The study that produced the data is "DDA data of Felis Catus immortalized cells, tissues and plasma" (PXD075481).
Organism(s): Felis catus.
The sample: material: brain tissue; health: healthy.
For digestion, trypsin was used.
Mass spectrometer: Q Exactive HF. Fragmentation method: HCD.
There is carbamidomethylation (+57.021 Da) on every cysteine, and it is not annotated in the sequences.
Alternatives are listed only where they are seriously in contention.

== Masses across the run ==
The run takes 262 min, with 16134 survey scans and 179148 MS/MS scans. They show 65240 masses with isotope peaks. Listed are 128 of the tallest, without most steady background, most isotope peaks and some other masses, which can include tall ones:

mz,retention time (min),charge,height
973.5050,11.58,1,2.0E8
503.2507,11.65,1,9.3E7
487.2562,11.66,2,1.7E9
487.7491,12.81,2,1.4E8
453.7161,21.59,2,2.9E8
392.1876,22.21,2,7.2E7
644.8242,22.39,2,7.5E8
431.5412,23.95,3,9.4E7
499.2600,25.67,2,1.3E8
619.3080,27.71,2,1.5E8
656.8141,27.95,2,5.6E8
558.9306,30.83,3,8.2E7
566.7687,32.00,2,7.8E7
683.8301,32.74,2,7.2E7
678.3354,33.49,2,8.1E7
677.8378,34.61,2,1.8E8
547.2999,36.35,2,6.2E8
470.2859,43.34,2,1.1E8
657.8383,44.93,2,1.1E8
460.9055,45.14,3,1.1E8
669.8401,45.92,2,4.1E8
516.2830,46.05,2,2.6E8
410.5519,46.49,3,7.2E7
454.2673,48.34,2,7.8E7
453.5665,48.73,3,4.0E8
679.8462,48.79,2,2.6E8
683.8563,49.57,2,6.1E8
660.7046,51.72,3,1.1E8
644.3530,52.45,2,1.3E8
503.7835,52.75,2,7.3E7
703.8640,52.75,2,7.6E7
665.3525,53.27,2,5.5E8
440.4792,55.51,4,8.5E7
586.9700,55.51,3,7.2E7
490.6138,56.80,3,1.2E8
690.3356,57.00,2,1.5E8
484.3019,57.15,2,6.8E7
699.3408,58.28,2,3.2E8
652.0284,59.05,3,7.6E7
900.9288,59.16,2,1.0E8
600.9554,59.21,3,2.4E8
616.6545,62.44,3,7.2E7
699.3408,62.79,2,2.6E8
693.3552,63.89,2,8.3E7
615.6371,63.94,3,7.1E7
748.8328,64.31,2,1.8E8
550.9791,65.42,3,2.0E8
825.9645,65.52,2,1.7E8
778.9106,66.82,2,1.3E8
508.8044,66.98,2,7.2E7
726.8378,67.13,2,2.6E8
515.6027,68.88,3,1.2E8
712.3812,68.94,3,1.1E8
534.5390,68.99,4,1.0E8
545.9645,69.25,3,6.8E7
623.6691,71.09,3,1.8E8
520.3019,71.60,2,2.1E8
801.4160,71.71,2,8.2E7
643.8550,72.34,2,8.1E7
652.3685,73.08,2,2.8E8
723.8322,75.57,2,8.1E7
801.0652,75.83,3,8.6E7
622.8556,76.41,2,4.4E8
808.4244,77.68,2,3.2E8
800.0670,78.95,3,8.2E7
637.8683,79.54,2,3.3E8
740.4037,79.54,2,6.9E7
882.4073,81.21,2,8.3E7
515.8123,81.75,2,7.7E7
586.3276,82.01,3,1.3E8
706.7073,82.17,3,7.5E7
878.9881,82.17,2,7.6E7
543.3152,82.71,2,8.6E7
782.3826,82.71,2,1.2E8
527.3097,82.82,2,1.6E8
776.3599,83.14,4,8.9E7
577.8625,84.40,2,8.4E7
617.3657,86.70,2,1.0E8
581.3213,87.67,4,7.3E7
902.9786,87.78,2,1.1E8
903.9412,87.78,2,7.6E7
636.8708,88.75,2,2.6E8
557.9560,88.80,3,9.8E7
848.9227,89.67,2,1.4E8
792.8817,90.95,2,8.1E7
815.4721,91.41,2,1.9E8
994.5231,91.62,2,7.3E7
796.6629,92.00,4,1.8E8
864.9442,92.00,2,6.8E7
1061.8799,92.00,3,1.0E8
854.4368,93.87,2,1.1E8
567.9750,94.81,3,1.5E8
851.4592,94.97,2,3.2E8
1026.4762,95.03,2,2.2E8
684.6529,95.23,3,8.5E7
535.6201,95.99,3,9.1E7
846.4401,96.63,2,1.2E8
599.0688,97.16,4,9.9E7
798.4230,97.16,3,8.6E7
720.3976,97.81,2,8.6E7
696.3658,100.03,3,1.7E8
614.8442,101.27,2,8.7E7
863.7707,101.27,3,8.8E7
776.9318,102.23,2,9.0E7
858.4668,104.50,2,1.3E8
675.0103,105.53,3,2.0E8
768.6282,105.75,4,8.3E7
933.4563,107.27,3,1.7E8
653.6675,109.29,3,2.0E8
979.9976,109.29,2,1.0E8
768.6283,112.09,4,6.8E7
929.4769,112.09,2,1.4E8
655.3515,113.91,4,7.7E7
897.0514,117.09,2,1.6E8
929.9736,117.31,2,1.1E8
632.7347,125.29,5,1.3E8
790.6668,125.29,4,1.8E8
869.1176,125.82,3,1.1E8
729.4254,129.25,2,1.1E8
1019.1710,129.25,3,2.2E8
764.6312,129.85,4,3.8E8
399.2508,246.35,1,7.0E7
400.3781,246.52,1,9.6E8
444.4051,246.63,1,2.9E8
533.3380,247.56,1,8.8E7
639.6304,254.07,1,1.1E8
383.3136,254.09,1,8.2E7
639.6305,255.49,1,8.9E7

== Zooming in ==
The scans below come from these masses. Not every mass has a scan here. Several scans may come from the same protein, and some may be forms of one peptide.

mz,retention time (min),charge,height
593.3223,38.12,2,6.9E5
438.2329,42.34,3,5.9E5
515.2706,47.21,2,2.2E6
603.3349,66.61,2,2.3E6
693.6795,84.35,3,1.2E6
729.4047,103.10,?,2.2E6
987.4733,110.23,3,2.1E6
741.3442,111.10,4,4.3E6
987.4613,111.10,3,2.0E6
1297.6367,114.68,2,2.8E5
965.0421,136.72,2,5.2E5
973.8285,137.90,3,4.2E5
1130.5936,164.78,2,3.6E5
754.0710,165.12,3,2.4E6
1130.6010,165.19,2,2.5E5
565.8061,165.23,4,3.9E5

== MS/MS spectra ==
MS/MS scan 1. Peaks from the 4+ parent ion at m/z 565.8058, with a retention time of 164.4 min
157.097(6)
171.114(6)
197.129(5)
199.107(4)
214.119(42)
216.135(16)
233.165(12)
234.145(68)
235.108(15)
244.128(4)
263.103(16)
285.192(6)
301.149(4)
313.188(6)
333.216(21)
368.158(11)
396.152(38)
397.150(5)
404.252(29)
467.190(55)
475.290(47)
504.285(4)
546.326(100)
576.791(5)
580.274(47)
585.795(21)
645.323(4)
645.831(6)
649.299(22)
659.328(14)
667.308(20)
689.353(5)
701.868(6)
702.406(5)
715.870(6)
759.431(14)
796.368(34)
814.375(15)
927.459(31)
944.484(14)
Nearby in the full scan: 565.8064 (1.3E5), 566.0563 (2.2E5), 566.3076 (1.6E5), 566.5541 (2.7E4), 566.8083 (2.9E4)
Fragment matches: y2 234.145, y3 333.216, y4 404.252, y5 475.290, y6 546.326, y9 759.431, b3 396.152, b4 467.190, b5 580.274, b6 667.308, b7 814.375, b8 927.459, b10++ 585.795, b11++ 659.328, b12++ 715.870, y2-H2O 216.135, b6-H2O 649.299, b7-H2O 796.368, b10-H2O++ 576.791, a3 368.158, int GV 157.097, int VA 171.114, int GGV 214.119, int SF 235.108, int KD 244.128, int DF 263.103, int VAAA 313.188, int FLKD 504.285
Hits:
* [+42.0106]-TDHALSFLKDFLAGGVAAAVSK [99%]
From: ADP/ATP translocase (SLC25A4, A0ABI7X1I6)

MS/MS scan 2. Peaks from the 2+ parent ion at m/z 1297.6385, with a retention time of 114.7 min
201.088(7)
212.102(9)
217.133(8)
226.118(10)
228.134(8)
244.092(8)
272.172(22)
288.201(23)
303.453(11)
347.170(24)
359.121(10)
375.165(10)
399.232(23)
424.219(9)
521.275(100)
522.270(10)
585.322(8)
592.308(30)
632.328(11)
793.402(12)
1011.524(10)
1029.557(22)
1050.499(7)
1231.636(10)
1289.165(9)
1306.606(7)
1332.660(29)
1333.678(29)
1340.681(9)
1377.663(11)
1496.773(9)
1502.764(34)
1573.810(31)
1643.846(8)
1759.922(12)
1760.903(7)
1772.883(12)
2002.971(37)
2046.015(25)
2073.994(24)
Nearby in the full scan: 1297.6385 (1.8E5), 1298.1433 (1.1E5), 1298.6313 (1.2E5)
Fragment matches: y4 424.219, y5 521.275, y6 592.308, b3 399.232, b8 1011.524, b11 1340.681, b13 1496.773, b14 1643.846, b15 1772.883, b17 2002.971, b18 2073.994, a18 2046.015, int PGG 212.102, int APG 226.118, int PGGY 375.165
Hits:
* RLEWPLSEVTEGVFETEAPGGYK [90%]
From: VOC domain-containing protein (CALB2, A0ABI8ANG1)

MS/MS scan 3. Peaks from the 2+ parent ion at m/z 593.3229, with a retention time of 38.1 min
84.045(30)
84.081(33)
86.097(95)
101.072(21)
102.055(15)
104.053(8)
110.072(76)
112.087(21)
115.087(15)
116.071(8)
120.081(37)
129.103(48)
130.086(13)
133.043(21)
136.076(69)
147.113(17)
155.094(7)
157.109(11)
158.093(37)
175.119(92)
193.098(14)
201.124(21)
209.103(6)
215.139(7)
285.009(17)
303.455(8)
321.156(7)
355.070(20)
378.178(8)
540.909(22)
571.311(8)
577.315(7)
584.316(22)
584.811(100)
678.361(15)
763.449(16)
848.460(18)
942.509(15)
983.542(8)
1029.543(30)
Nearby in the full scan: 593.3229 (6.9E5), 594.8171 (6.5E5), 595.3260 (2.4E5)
Fragment matches: y1 175.119, y8 942.509, y9 1029.543, b5 577.315, b6 678.361, b8 848.460, y1-H2O 157.109, y1-NH3 158.093, y2-NH3 321.156, y3-NH3 378.178, precursor-H2O++ 584.316, precursor-NH3++ 584.811, int IT 215.139, immonium L/I 86.097, immonium R-NH3 112.087, immonium Y 136.076
Hits:
* RSGYITIGYR [99%]
From: BTB domain-containing protein (KCTD12, A0ABI7WJX0)

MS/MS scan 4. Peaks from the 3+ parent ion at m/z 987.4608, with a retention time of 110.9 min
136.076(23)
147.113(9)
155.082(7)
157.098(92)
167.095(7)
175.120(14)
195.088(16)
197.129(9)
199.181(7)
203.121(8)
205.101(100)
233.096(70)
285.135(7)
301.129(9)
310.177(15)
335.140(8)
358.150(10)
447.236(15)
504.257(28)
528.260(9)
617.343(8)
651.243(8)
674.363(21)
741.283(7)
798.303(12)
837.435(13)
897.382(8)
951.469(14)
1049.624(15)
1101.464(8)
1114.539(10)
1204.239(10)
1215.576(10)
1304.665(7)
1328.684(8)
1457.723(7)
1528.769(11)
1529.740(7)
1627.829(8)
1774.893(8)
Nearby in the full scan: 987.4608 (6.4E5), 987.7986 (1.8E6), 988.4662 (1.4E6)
Fragment matches: y1 147.113, y2 310.177, y3 447.236, y4 504.257, y5 617.343, y6 674.363, y7 837.435, y8 951.469, y9 1114.539, y10 1215.576, y11 1328.684, y12 1457.723, y13 1528.769, y14 1627.829, y15 1774.893, b2 233.096, a2 205.101, int GP 155.082, int VG 157.098, int GH-CO 167.095, int GH 195.088, int HF 285.135, int HY 301.129, int GHY 358.150, int PEDDHF 741.283, immonium Y 136.076
Hits:
* TMVGFGPEDDHFVAELTYNYGIGHYK [99%]
From: VOC domain-containing protein (CALB2, A0ABI8ANG1)

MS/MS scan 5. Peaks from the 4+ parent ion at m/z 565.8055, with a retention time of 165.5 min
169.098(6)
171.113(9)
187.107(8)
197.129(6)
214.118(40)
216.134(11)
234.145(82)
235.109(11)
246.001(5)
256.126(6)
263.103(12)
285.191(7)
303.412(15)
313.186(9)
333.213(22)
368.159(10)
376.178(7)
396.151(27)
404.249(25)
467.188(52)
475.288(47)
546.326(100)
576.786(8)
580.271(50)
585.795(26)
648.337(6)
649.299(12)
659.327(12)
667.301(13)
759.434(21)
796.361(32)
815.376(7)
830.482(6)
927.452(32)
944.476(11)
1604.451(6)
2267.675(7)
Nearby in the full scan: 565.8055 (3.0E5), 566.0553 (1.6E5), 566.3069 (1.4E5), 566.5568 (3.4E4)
The same precursor as scan 1. Recurring here: scan 1's b10++, b11++, y2, y3, y4, y5, y6 and y9.
Fragment matches: y2 234.145, y3 333.213, y4 404.249, y5 475.288, y6 546.326, y9 759.434, y10 830.482, b3 396.151, b4 467.188, b5 580.271, b6 667.301, b8 927.452, b10++ 585.795, b11++ 659.327, y2-H2O 216.134, b6-H2O 649.299, b7-H2O 796.361, b10-H2O++ 576.786, a3 368.159, int VS-H2O 169.098, int VA 171.113, int VS 187.107, int GGV 214.118, int SF 235.109, int DF 263.103, int VAAA 313.186
Hits:
* [+42.0106]-TDHALSFLKDFLAGGVAAAVSK [99%]
From: ADP/ATP translocase (SLC25A4, A0ABI7X1I6)

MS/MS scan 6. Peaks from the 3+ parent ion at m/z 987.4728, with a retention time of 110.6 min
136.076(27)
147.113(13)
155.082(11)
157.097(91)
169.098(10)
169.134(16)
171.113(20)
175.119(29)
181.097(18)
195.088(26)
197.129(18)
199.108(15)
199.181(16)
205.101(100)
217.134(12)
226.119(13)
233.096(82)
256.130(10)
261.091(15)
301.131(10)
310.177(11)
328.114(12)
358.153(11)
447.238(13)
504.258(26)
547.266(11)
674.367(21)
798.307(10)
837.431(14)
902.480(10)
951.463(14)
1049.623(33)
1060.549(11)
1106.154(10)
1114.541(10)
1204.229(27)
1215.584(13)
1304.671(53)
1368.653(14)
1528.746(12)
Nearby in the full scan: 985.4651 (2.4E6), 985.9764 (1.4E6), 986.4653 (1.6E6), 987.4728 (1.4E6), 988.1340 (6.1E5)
Same precursor as scan 4 and at about the same time. Shared peaks include that scan's y3, y4, y6, y7, y8, y9, y10 and y13.
Fragment matches: y1 147.113, y2 310.177, y3 447.238, y4 504.258, y6 674.367, y7 837.431, y8 951.463, y9 1114.541, y10 1215.584, y13 1528.746, b2 233.096, a2 205.101, int GP 155.082, int VG 157.097, int VA 171.113, int GH 195.088, int HY 301.131, int GHY 358.153, immonium Y 136.076
Hits:
* TMVGFGPEDDHFVAELTYNYGIGHYK [90%]
From: VOC domain-containing protein (CALB2, A0ABI8ANG1)

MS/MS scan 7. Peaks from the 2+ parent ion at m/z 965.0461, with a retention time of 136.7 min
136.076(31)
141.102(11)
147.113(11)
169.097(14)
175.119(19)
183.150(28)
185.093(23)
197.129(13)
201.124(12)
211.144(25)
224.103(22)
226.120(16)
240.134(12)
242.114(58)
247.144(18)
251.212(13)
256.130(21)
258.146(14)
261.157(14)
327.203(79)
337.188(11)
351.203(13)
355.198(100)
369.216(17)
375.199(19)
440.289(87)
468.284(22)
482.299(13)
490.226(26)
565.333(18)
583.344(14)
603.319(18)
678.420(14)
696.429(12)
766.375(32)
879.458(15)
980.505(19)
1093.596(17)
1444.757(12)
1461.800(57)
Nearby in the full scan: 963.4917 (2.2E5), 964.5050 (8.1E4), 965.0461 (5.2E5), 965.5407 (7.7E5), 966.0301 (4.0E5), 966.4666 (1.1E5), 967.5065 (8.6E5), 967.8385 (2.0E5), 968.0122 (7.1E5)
Fragment matches: y1 147.113, y2 261.157, y3 375.199, y4 490.226, y5 603.319, y6 766.375, y7 879.458, y8 980.505, y9 1093.596, y13 1461.800, b2 211.144, b4 355.198, b5 468.284, b6 565.333, y13-NH3 1444.757, b4-H2O 337.188, a2 183.150, a4 327.203, a5 440.289, int PA-CO 141.102, int PA 169.097, int PS 185.093, int SL 201.124, int PSG-H2O 224.103, int SGL-H2O 240.134, int PSG 242.114, int PAS 256.130, int SGL 258.146, int LPAS 369.216, int PASLL 482.299, int PASLLT 583.344, immonium Y 136.076
Hits:
* LPSGLPASLLTLYLDNNK [99%]
From: Lumican (LUM, A0ABI7X631)

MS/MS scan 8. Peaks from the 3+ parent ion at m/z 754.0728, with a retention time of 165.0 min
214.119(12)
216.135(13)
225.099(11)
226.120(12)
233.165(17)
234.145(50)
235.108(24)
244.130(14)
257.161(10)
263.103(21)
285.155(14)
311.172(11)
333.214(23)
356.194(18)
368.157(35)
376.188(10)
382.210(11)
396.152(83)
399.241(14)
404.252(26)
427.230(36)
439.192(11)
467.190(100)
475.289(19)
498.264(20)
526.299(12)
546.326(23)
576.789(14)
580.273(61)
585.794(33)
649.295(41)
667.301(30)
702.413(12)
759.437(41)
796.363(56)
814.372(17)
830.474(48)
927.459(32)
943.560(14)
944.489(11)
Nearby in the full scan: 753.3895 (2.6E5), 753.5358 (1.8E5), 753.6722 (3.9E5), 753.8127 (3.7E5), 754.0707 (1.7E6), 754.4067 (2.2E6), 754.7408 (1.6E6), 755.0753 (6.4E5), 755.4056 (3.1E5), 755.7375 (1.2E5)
Same neutral mass as scan 1, at another charge. Shared peaks include that scan's b8, b10++, y2, y3, y4, y5, y6 and y9.
Fragment matches: y2 234.145, y3 333.214, y4 404.252, y5 475.289, y6 546.326, y8 702.413, y9 759.437, y10 830.474, y11 943.560, b3 396.152, b4 467.190, b5 580.273, b6 667.301, b7 814.372, b8 927.459, b10++ 585.794, y2-H2O 216.135, b6-H2O 649.295, b7-H2O 796.363, b10-H2O++ 576.789, a3 368.157, a4 439.192, int GGV 214.119, int SF 235.108, int KD 244.130, int DF 263.103, int AGGV 285.155, int DFL 376.188
Hits:
* [+42.0106]-TDHALSFLKDFLAGGVAAAVSK [99%]
From: ADP/ATP translocase (SLC25A4, A0ABI7X1I6)

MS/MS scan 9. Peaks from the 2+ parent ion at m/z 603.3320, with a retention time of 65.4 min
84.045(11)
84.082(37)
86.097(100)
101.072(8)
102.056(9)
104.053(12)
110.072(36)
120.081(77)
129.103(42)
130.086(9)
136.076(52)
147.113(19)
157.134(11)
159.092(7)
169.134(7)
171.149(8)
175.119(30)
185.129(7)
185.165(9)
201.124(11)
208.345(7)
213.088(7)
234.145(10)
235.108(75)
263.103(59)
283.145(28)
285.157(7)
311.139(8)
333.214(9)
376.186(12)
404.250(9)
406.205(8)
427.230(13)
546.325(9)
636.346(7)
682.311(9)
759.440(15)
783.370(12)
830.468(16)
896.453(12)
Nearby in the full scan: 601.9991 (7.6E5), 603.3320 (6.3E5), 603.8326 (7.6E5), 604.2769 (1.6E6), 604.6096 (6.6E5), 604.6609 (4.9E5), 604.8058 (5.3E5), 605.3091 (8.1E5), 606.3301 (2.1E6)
Relative to scan 5, the neutral mass is about 1054.54 Da lighter. Recurring here: scan 5's y2, y3, y4, y6, y9 and y10.
Fragment matches: y1 147.113, y2 234.145, y3 333.214, y4 404.250, y6 546.325, y9 759.440, y10 830.468, b2 263.103, b3 376.186, y1-H2O 129.103, y1-NH3 130.086, a2 235.108, int LA-CO 157.134, int LA 185.129, int AGGV 285.157, immonium K-NH3 84.082, immonium L/I 86.097, immonium F 120.081
Hits:
* DFLAGGVAAAVSK [99%]
From: ADP/ATP translocase (SLC25A4, A0ABI7X1I6)

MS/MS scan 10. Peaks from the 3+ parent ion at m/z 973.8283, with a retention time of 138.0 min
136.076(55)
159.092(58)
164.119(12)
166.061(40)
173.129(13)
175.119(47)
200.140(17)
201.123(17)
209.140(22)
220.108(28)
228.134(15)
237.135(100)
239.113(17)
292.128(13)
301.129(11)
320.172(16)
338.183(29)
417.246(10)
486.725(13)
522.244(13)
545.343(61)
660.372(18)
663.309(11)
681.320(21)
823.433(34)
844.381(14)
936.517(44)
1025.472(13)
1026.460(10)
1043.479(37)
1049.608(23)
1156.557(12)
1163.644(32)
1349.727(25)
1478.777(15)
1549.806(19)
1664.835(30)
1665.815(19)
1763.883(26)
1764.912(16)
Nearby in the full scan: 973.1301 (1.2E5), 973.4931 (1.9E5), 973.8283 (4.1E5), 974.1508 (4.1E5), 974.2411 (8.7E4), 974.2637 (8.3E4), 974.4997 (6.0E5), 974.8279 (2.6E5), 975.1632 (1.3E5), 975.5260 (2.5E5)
Fragment matches: y1 175.119, y3 417.246, y4 545.343, y5 660.372, y6 823.433, y7 936.517, y8 1049.608, y9 1163.644, y10 1349.727, y11 1478.777, y12 1549.806, y13 1664.835, y14 1763.883, b2 237.135, b3 338.183, b6 681.320, b7 844.381, b8++ 486.725, b9 1043.479, b9++ 522.244, b10 1156.557, b3-H2O 320.172, b6-H2O 663.309, b9-H2O 1025.472, b9-NH3 1026.460, a2 209.140, int TV-CO 173.129, int NI-CO 200.140, int TV 201.123, int NI 228.134, int HT 239.113, int YQ 292.128, int WN 301.129, immonium Y 136.076, immonium W 159.092
Hits:
* VHTVEDYQAIVDAEWNILYDKLER [99%]
From: T-complex protein 1 subunit eta (CCT7, A0ABI7X8I1)

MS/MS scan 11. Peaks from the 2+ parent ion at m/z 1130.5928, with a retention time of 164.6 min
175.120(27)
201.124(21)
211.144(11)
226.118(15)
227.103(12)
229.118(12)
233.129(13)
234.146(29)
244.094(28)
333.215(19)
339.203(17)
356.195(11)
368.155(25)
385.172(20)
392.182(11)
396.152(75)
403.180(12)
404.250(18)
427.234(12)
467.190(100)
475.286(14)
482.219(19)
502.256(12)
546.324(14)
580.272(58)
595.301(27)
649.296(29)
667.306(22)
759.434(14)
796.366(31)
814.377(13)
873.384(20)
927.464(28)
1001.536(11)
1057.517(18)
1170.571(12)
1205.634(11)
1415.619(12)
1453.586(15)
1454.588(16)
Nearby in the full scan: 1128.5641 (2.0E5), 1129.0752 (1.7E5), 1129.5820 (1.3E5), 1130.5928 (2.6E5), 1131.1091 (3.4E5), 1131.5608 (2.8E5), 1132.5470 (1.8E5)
The same neutral mass as scan 5, in a different charge state. The peaks in common include scan 5's b6, b8, y2, y3, y4, y5, y6 and y9.
Fragment matches: y2 234.146, y3 333.215, y4 404.250, y5 475.286, y6 546.324, y9 759.434, y13 1205.634, b3 396.152, b4 467.190, b5 580.272, b6 667.306, b7 814.377, b8 927.464, b10 1170.571, b6-H2O 649.296, b7-H2O 796.366, a3 368.155, int LS 201.124
Hits:
* [+42.0106]-TDHALSFLKDFLAGGVAAAVSK [99%]
From: ADP/ATP translocase (SLC25A4, A0ABI7X1I6)

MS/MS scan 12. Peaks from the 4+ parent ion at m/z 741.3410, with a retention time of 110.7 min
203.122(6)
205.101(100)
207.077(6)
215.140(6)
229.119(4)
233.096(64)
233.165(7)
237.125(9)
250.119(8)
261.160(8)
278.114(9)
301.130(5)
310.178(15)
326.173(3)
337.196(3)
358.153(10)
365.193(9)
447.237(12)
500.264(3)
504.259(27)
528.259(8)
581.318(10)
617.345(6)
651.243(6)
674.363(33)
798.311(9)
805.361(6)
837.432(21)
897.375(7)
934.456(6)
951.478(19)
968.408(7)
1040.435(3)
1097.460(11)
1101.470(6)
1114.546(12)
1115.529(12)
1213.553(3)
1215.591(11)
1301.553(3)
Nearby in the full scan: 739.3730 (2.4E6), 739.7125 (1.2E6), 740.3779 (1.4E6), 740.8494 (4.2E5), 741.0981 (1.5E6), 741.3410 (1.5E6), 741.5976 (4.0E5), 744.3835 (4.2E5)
Fragment matches: y2 310.178, y3 447.237, y4 504.259, y5 617.345, y6 674.363, y7 837.432, y8 951.478, y9 1114.546, y10 1215.591, b2 233.096, y8-NH3 934.456, a2 205.101, int LT 215.140, int YN-CO 250.119, int YN 278.114, int HY 301.130, int GHY 358.153, int GIGH 365.193
Hits:
* TMVGFGPEDDHFVAELTYNYGIGHYK at M+2 [90%]
From: VOC domain-containing protein (CALB2, A0ABI8ANG1)

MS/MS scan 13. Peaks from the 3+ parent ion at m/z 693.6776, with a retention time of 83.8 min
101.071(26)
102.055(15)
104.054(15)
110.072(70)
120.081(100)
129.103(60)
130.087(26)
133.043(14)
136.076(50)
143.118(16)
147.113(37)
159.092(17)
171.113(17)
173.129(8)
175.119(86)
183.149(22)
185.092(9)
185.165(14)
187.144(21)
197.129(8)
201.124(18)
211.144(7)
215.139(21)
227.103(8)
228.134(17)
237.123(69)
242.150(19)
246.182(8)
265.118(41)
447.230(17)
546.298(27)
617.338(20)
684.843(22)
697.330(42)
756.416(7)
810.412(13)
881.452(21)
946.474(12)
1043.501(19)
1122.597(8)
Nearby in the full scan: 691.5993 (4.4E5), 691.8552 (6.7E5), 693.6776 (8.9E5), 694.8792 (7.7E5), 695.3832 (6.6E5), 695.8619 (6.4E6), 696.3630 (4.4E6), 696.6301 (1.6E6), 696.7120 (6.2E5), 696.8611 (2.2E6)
Fragment matches: y1 175.119, y4 447.230, y5 546.298, y6 617.338, y9 946.474, b2 171.113, a2 143.118, immonium Q 101.071, immonium M 104.054, immonium F 120.081
Hits:
* LGNDFMGITLASNQAVSNAR [90%]
From: VOC domain-containing protein (CALB2, A0ABI8ANG1)

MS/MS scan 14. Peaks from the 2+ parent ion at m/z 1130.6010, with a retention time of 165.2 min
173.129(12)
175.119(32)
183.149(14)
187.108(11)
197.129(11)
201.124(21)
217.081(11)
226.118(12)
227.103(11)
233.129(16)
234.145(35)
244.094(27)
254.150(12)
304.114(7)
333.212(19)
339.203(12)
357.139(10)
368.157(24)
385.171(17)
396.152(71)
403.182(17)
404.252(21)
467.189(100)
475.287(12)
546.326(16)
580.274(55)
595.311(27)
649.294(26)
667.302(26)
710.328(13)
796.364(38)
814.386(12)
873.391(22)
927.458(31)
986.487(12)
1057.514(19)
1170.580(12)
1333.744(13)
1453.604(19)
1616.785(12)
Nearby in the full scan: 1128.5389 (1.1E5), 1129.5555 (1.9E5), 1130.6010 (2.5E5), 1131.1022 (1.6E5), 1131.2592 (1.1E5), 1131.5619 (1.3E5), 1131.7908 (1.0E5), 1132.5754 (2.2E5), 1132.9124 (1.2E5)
Same neutral mass as scan 5, in a different charge state and at about the same time. The peaks in common include that scan's b5, b6, b8, y2, y3, y4, y5 and y6.
Fragment matches: y2 234.145, y3 333.212, y4 404.252, y5 475.287, y6 546.326, y14 1333.744, b3 396.152, b4 467.189, b5 580.274, b6 667.302, b7 814.386, b8 927.458, b10 1170.580, b6-H2O 649.294, b7-H2O 796.364, a3 368.157, int LS-CO 173.129, int VS 187.108, int LS 201.124
Hits:
* [+42.0106]-TDHALSFLKDFLAGGVAAAVSK [99%]
From: ADP/ATP translocase (SLC25A4, A0ABI7X1I6)

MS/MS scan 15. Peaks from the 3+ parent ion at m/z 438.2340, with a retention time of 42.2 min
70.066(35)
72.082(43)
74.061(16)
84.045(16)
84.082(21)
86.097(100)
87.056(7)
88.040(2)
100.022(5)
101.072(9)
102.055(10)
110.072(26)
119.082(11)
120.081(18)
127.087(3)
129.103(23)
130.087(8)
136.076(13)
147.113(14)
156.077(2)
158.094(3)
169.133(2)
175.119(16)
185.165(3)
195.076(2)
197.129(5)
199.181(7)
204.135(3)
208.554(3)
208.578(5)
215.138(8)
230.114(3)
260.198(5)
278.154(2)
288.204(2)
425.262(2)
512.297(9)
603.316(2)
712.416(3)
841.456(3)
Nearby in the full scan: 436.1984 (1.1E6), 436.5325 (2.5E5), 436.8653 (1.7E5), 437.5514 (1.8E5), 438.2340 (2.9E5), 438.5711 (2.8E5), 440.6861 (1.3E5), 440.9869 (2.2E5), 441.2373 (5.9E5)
Fragment matches: y1 175.119, y2 288.204, y3 425.262, y4 512.297, y6 712.416, y7 841.456, b2 230.114, y1-NH3 158.094, a1 74.061, immonium E-H2O 84.045, immonium L/I 86.097, immonium Q 101.072, immonium E 102.055, immonium H 110.072
Hits:
* TQLEESISHIR [99%]
From: MICOS complex subunit (APOO, A0ABI7VXA9)

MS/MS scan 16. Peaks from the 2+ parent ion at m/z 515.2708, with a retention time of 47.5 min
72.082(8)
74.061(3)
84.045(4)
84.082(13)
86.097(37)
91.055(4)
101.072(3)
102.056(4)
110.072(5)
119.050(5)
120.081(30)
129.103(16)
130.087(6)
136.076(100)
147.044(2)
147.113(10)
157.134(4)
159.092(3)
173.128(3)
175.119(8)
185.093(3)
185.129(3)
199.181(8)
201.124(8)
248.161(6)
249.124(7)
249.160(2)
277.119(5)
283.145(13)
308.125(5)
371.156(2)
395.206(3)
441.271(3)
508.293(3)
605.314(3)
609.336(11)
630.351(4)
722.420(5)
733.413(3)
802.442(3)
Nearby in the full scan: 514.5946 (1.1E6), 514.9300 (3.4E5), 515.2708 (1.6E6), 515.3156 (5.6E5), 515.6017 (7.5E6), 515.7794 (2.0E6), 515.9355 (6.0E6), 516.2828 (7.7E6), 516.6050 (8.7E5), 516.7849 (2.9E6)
Fragment matches: y1 175.119, y3 395.206, y4 508.293, y5 609.336, y6 722.420, b3 308.125, immonium T 74.061, immonium L/I 86.097, immonium Y 136.076
Hits:
* SGYITIGYR [98%]
From: BTB domain-containing protein (KCTD12, A0ABI7WJX0)

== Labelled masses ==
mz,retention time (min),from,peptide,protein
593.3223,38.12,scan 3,RSGYITIGYR,KCTD12
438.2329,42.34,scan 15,TQLEESISHIR,APOO
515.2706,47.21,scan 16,SGYITIGYR,KCTD12
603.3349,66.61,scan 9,DFLAGGVAAAVSK,SLC25A4
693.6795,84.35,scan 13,LGNDFMGITLASNQAVSNAR,CALB2
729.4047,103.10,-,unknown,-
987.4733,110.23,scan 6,TMVGFGPEDDHFVAELTYNYGIGHYK,CALB2
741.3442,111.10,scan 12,TMVGFGPEDDHFVAELTYNYGIGHYK at M+2,CALB2
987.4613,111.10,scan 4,TMVGFGPEDDHFVAELTYNYGIGHYK,CALB2
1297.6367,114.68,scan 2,RLEWPLSEVTEGVFETEAPGGYK,CALB2
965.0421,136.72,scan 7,LPSGLPASLLTLYLDNNK,LUM
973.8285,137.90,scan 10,VHTVEDYQAIVDAEWNILYDKLER,CCT7
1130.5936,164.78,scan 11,[+42.0106]-TDHALSFLKDFLAGGVAAAVSK,SLC25A4
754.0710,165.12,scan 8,[+42.0106]-TDHALSFLKDFLAGGVAAAVSK,SLC25A4
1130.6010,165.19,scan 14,[+42.0106]-TDHALSFLKDFLAGGVAAAVSK,SLC25A4
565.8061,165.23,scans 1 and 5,[+42.0106]-TDHALSFLKDFLAGGVAAAVSK,SLC25A4

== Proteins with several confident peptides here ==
- Scans 1, 5, 8, 9, 11 and 14: 2 peptides of ADP/ATP translocase (SLC25A4, A0ABI7X1I6). These scans cover residues 2-23 of its 298 residues.
- Scans 2, 4, 6, 12 and 13: 3 peptides of VOC domain-containing protein (CALB2, A0ABI8ANG1). These scans cover residues 63-131 of its 343 residues.
- Scans 3 and 16: 2 peptides of BTB domain-containing protein (KCTD12, A0ABI7WJX0). These scans cover residues 208-217 of its 350 residues.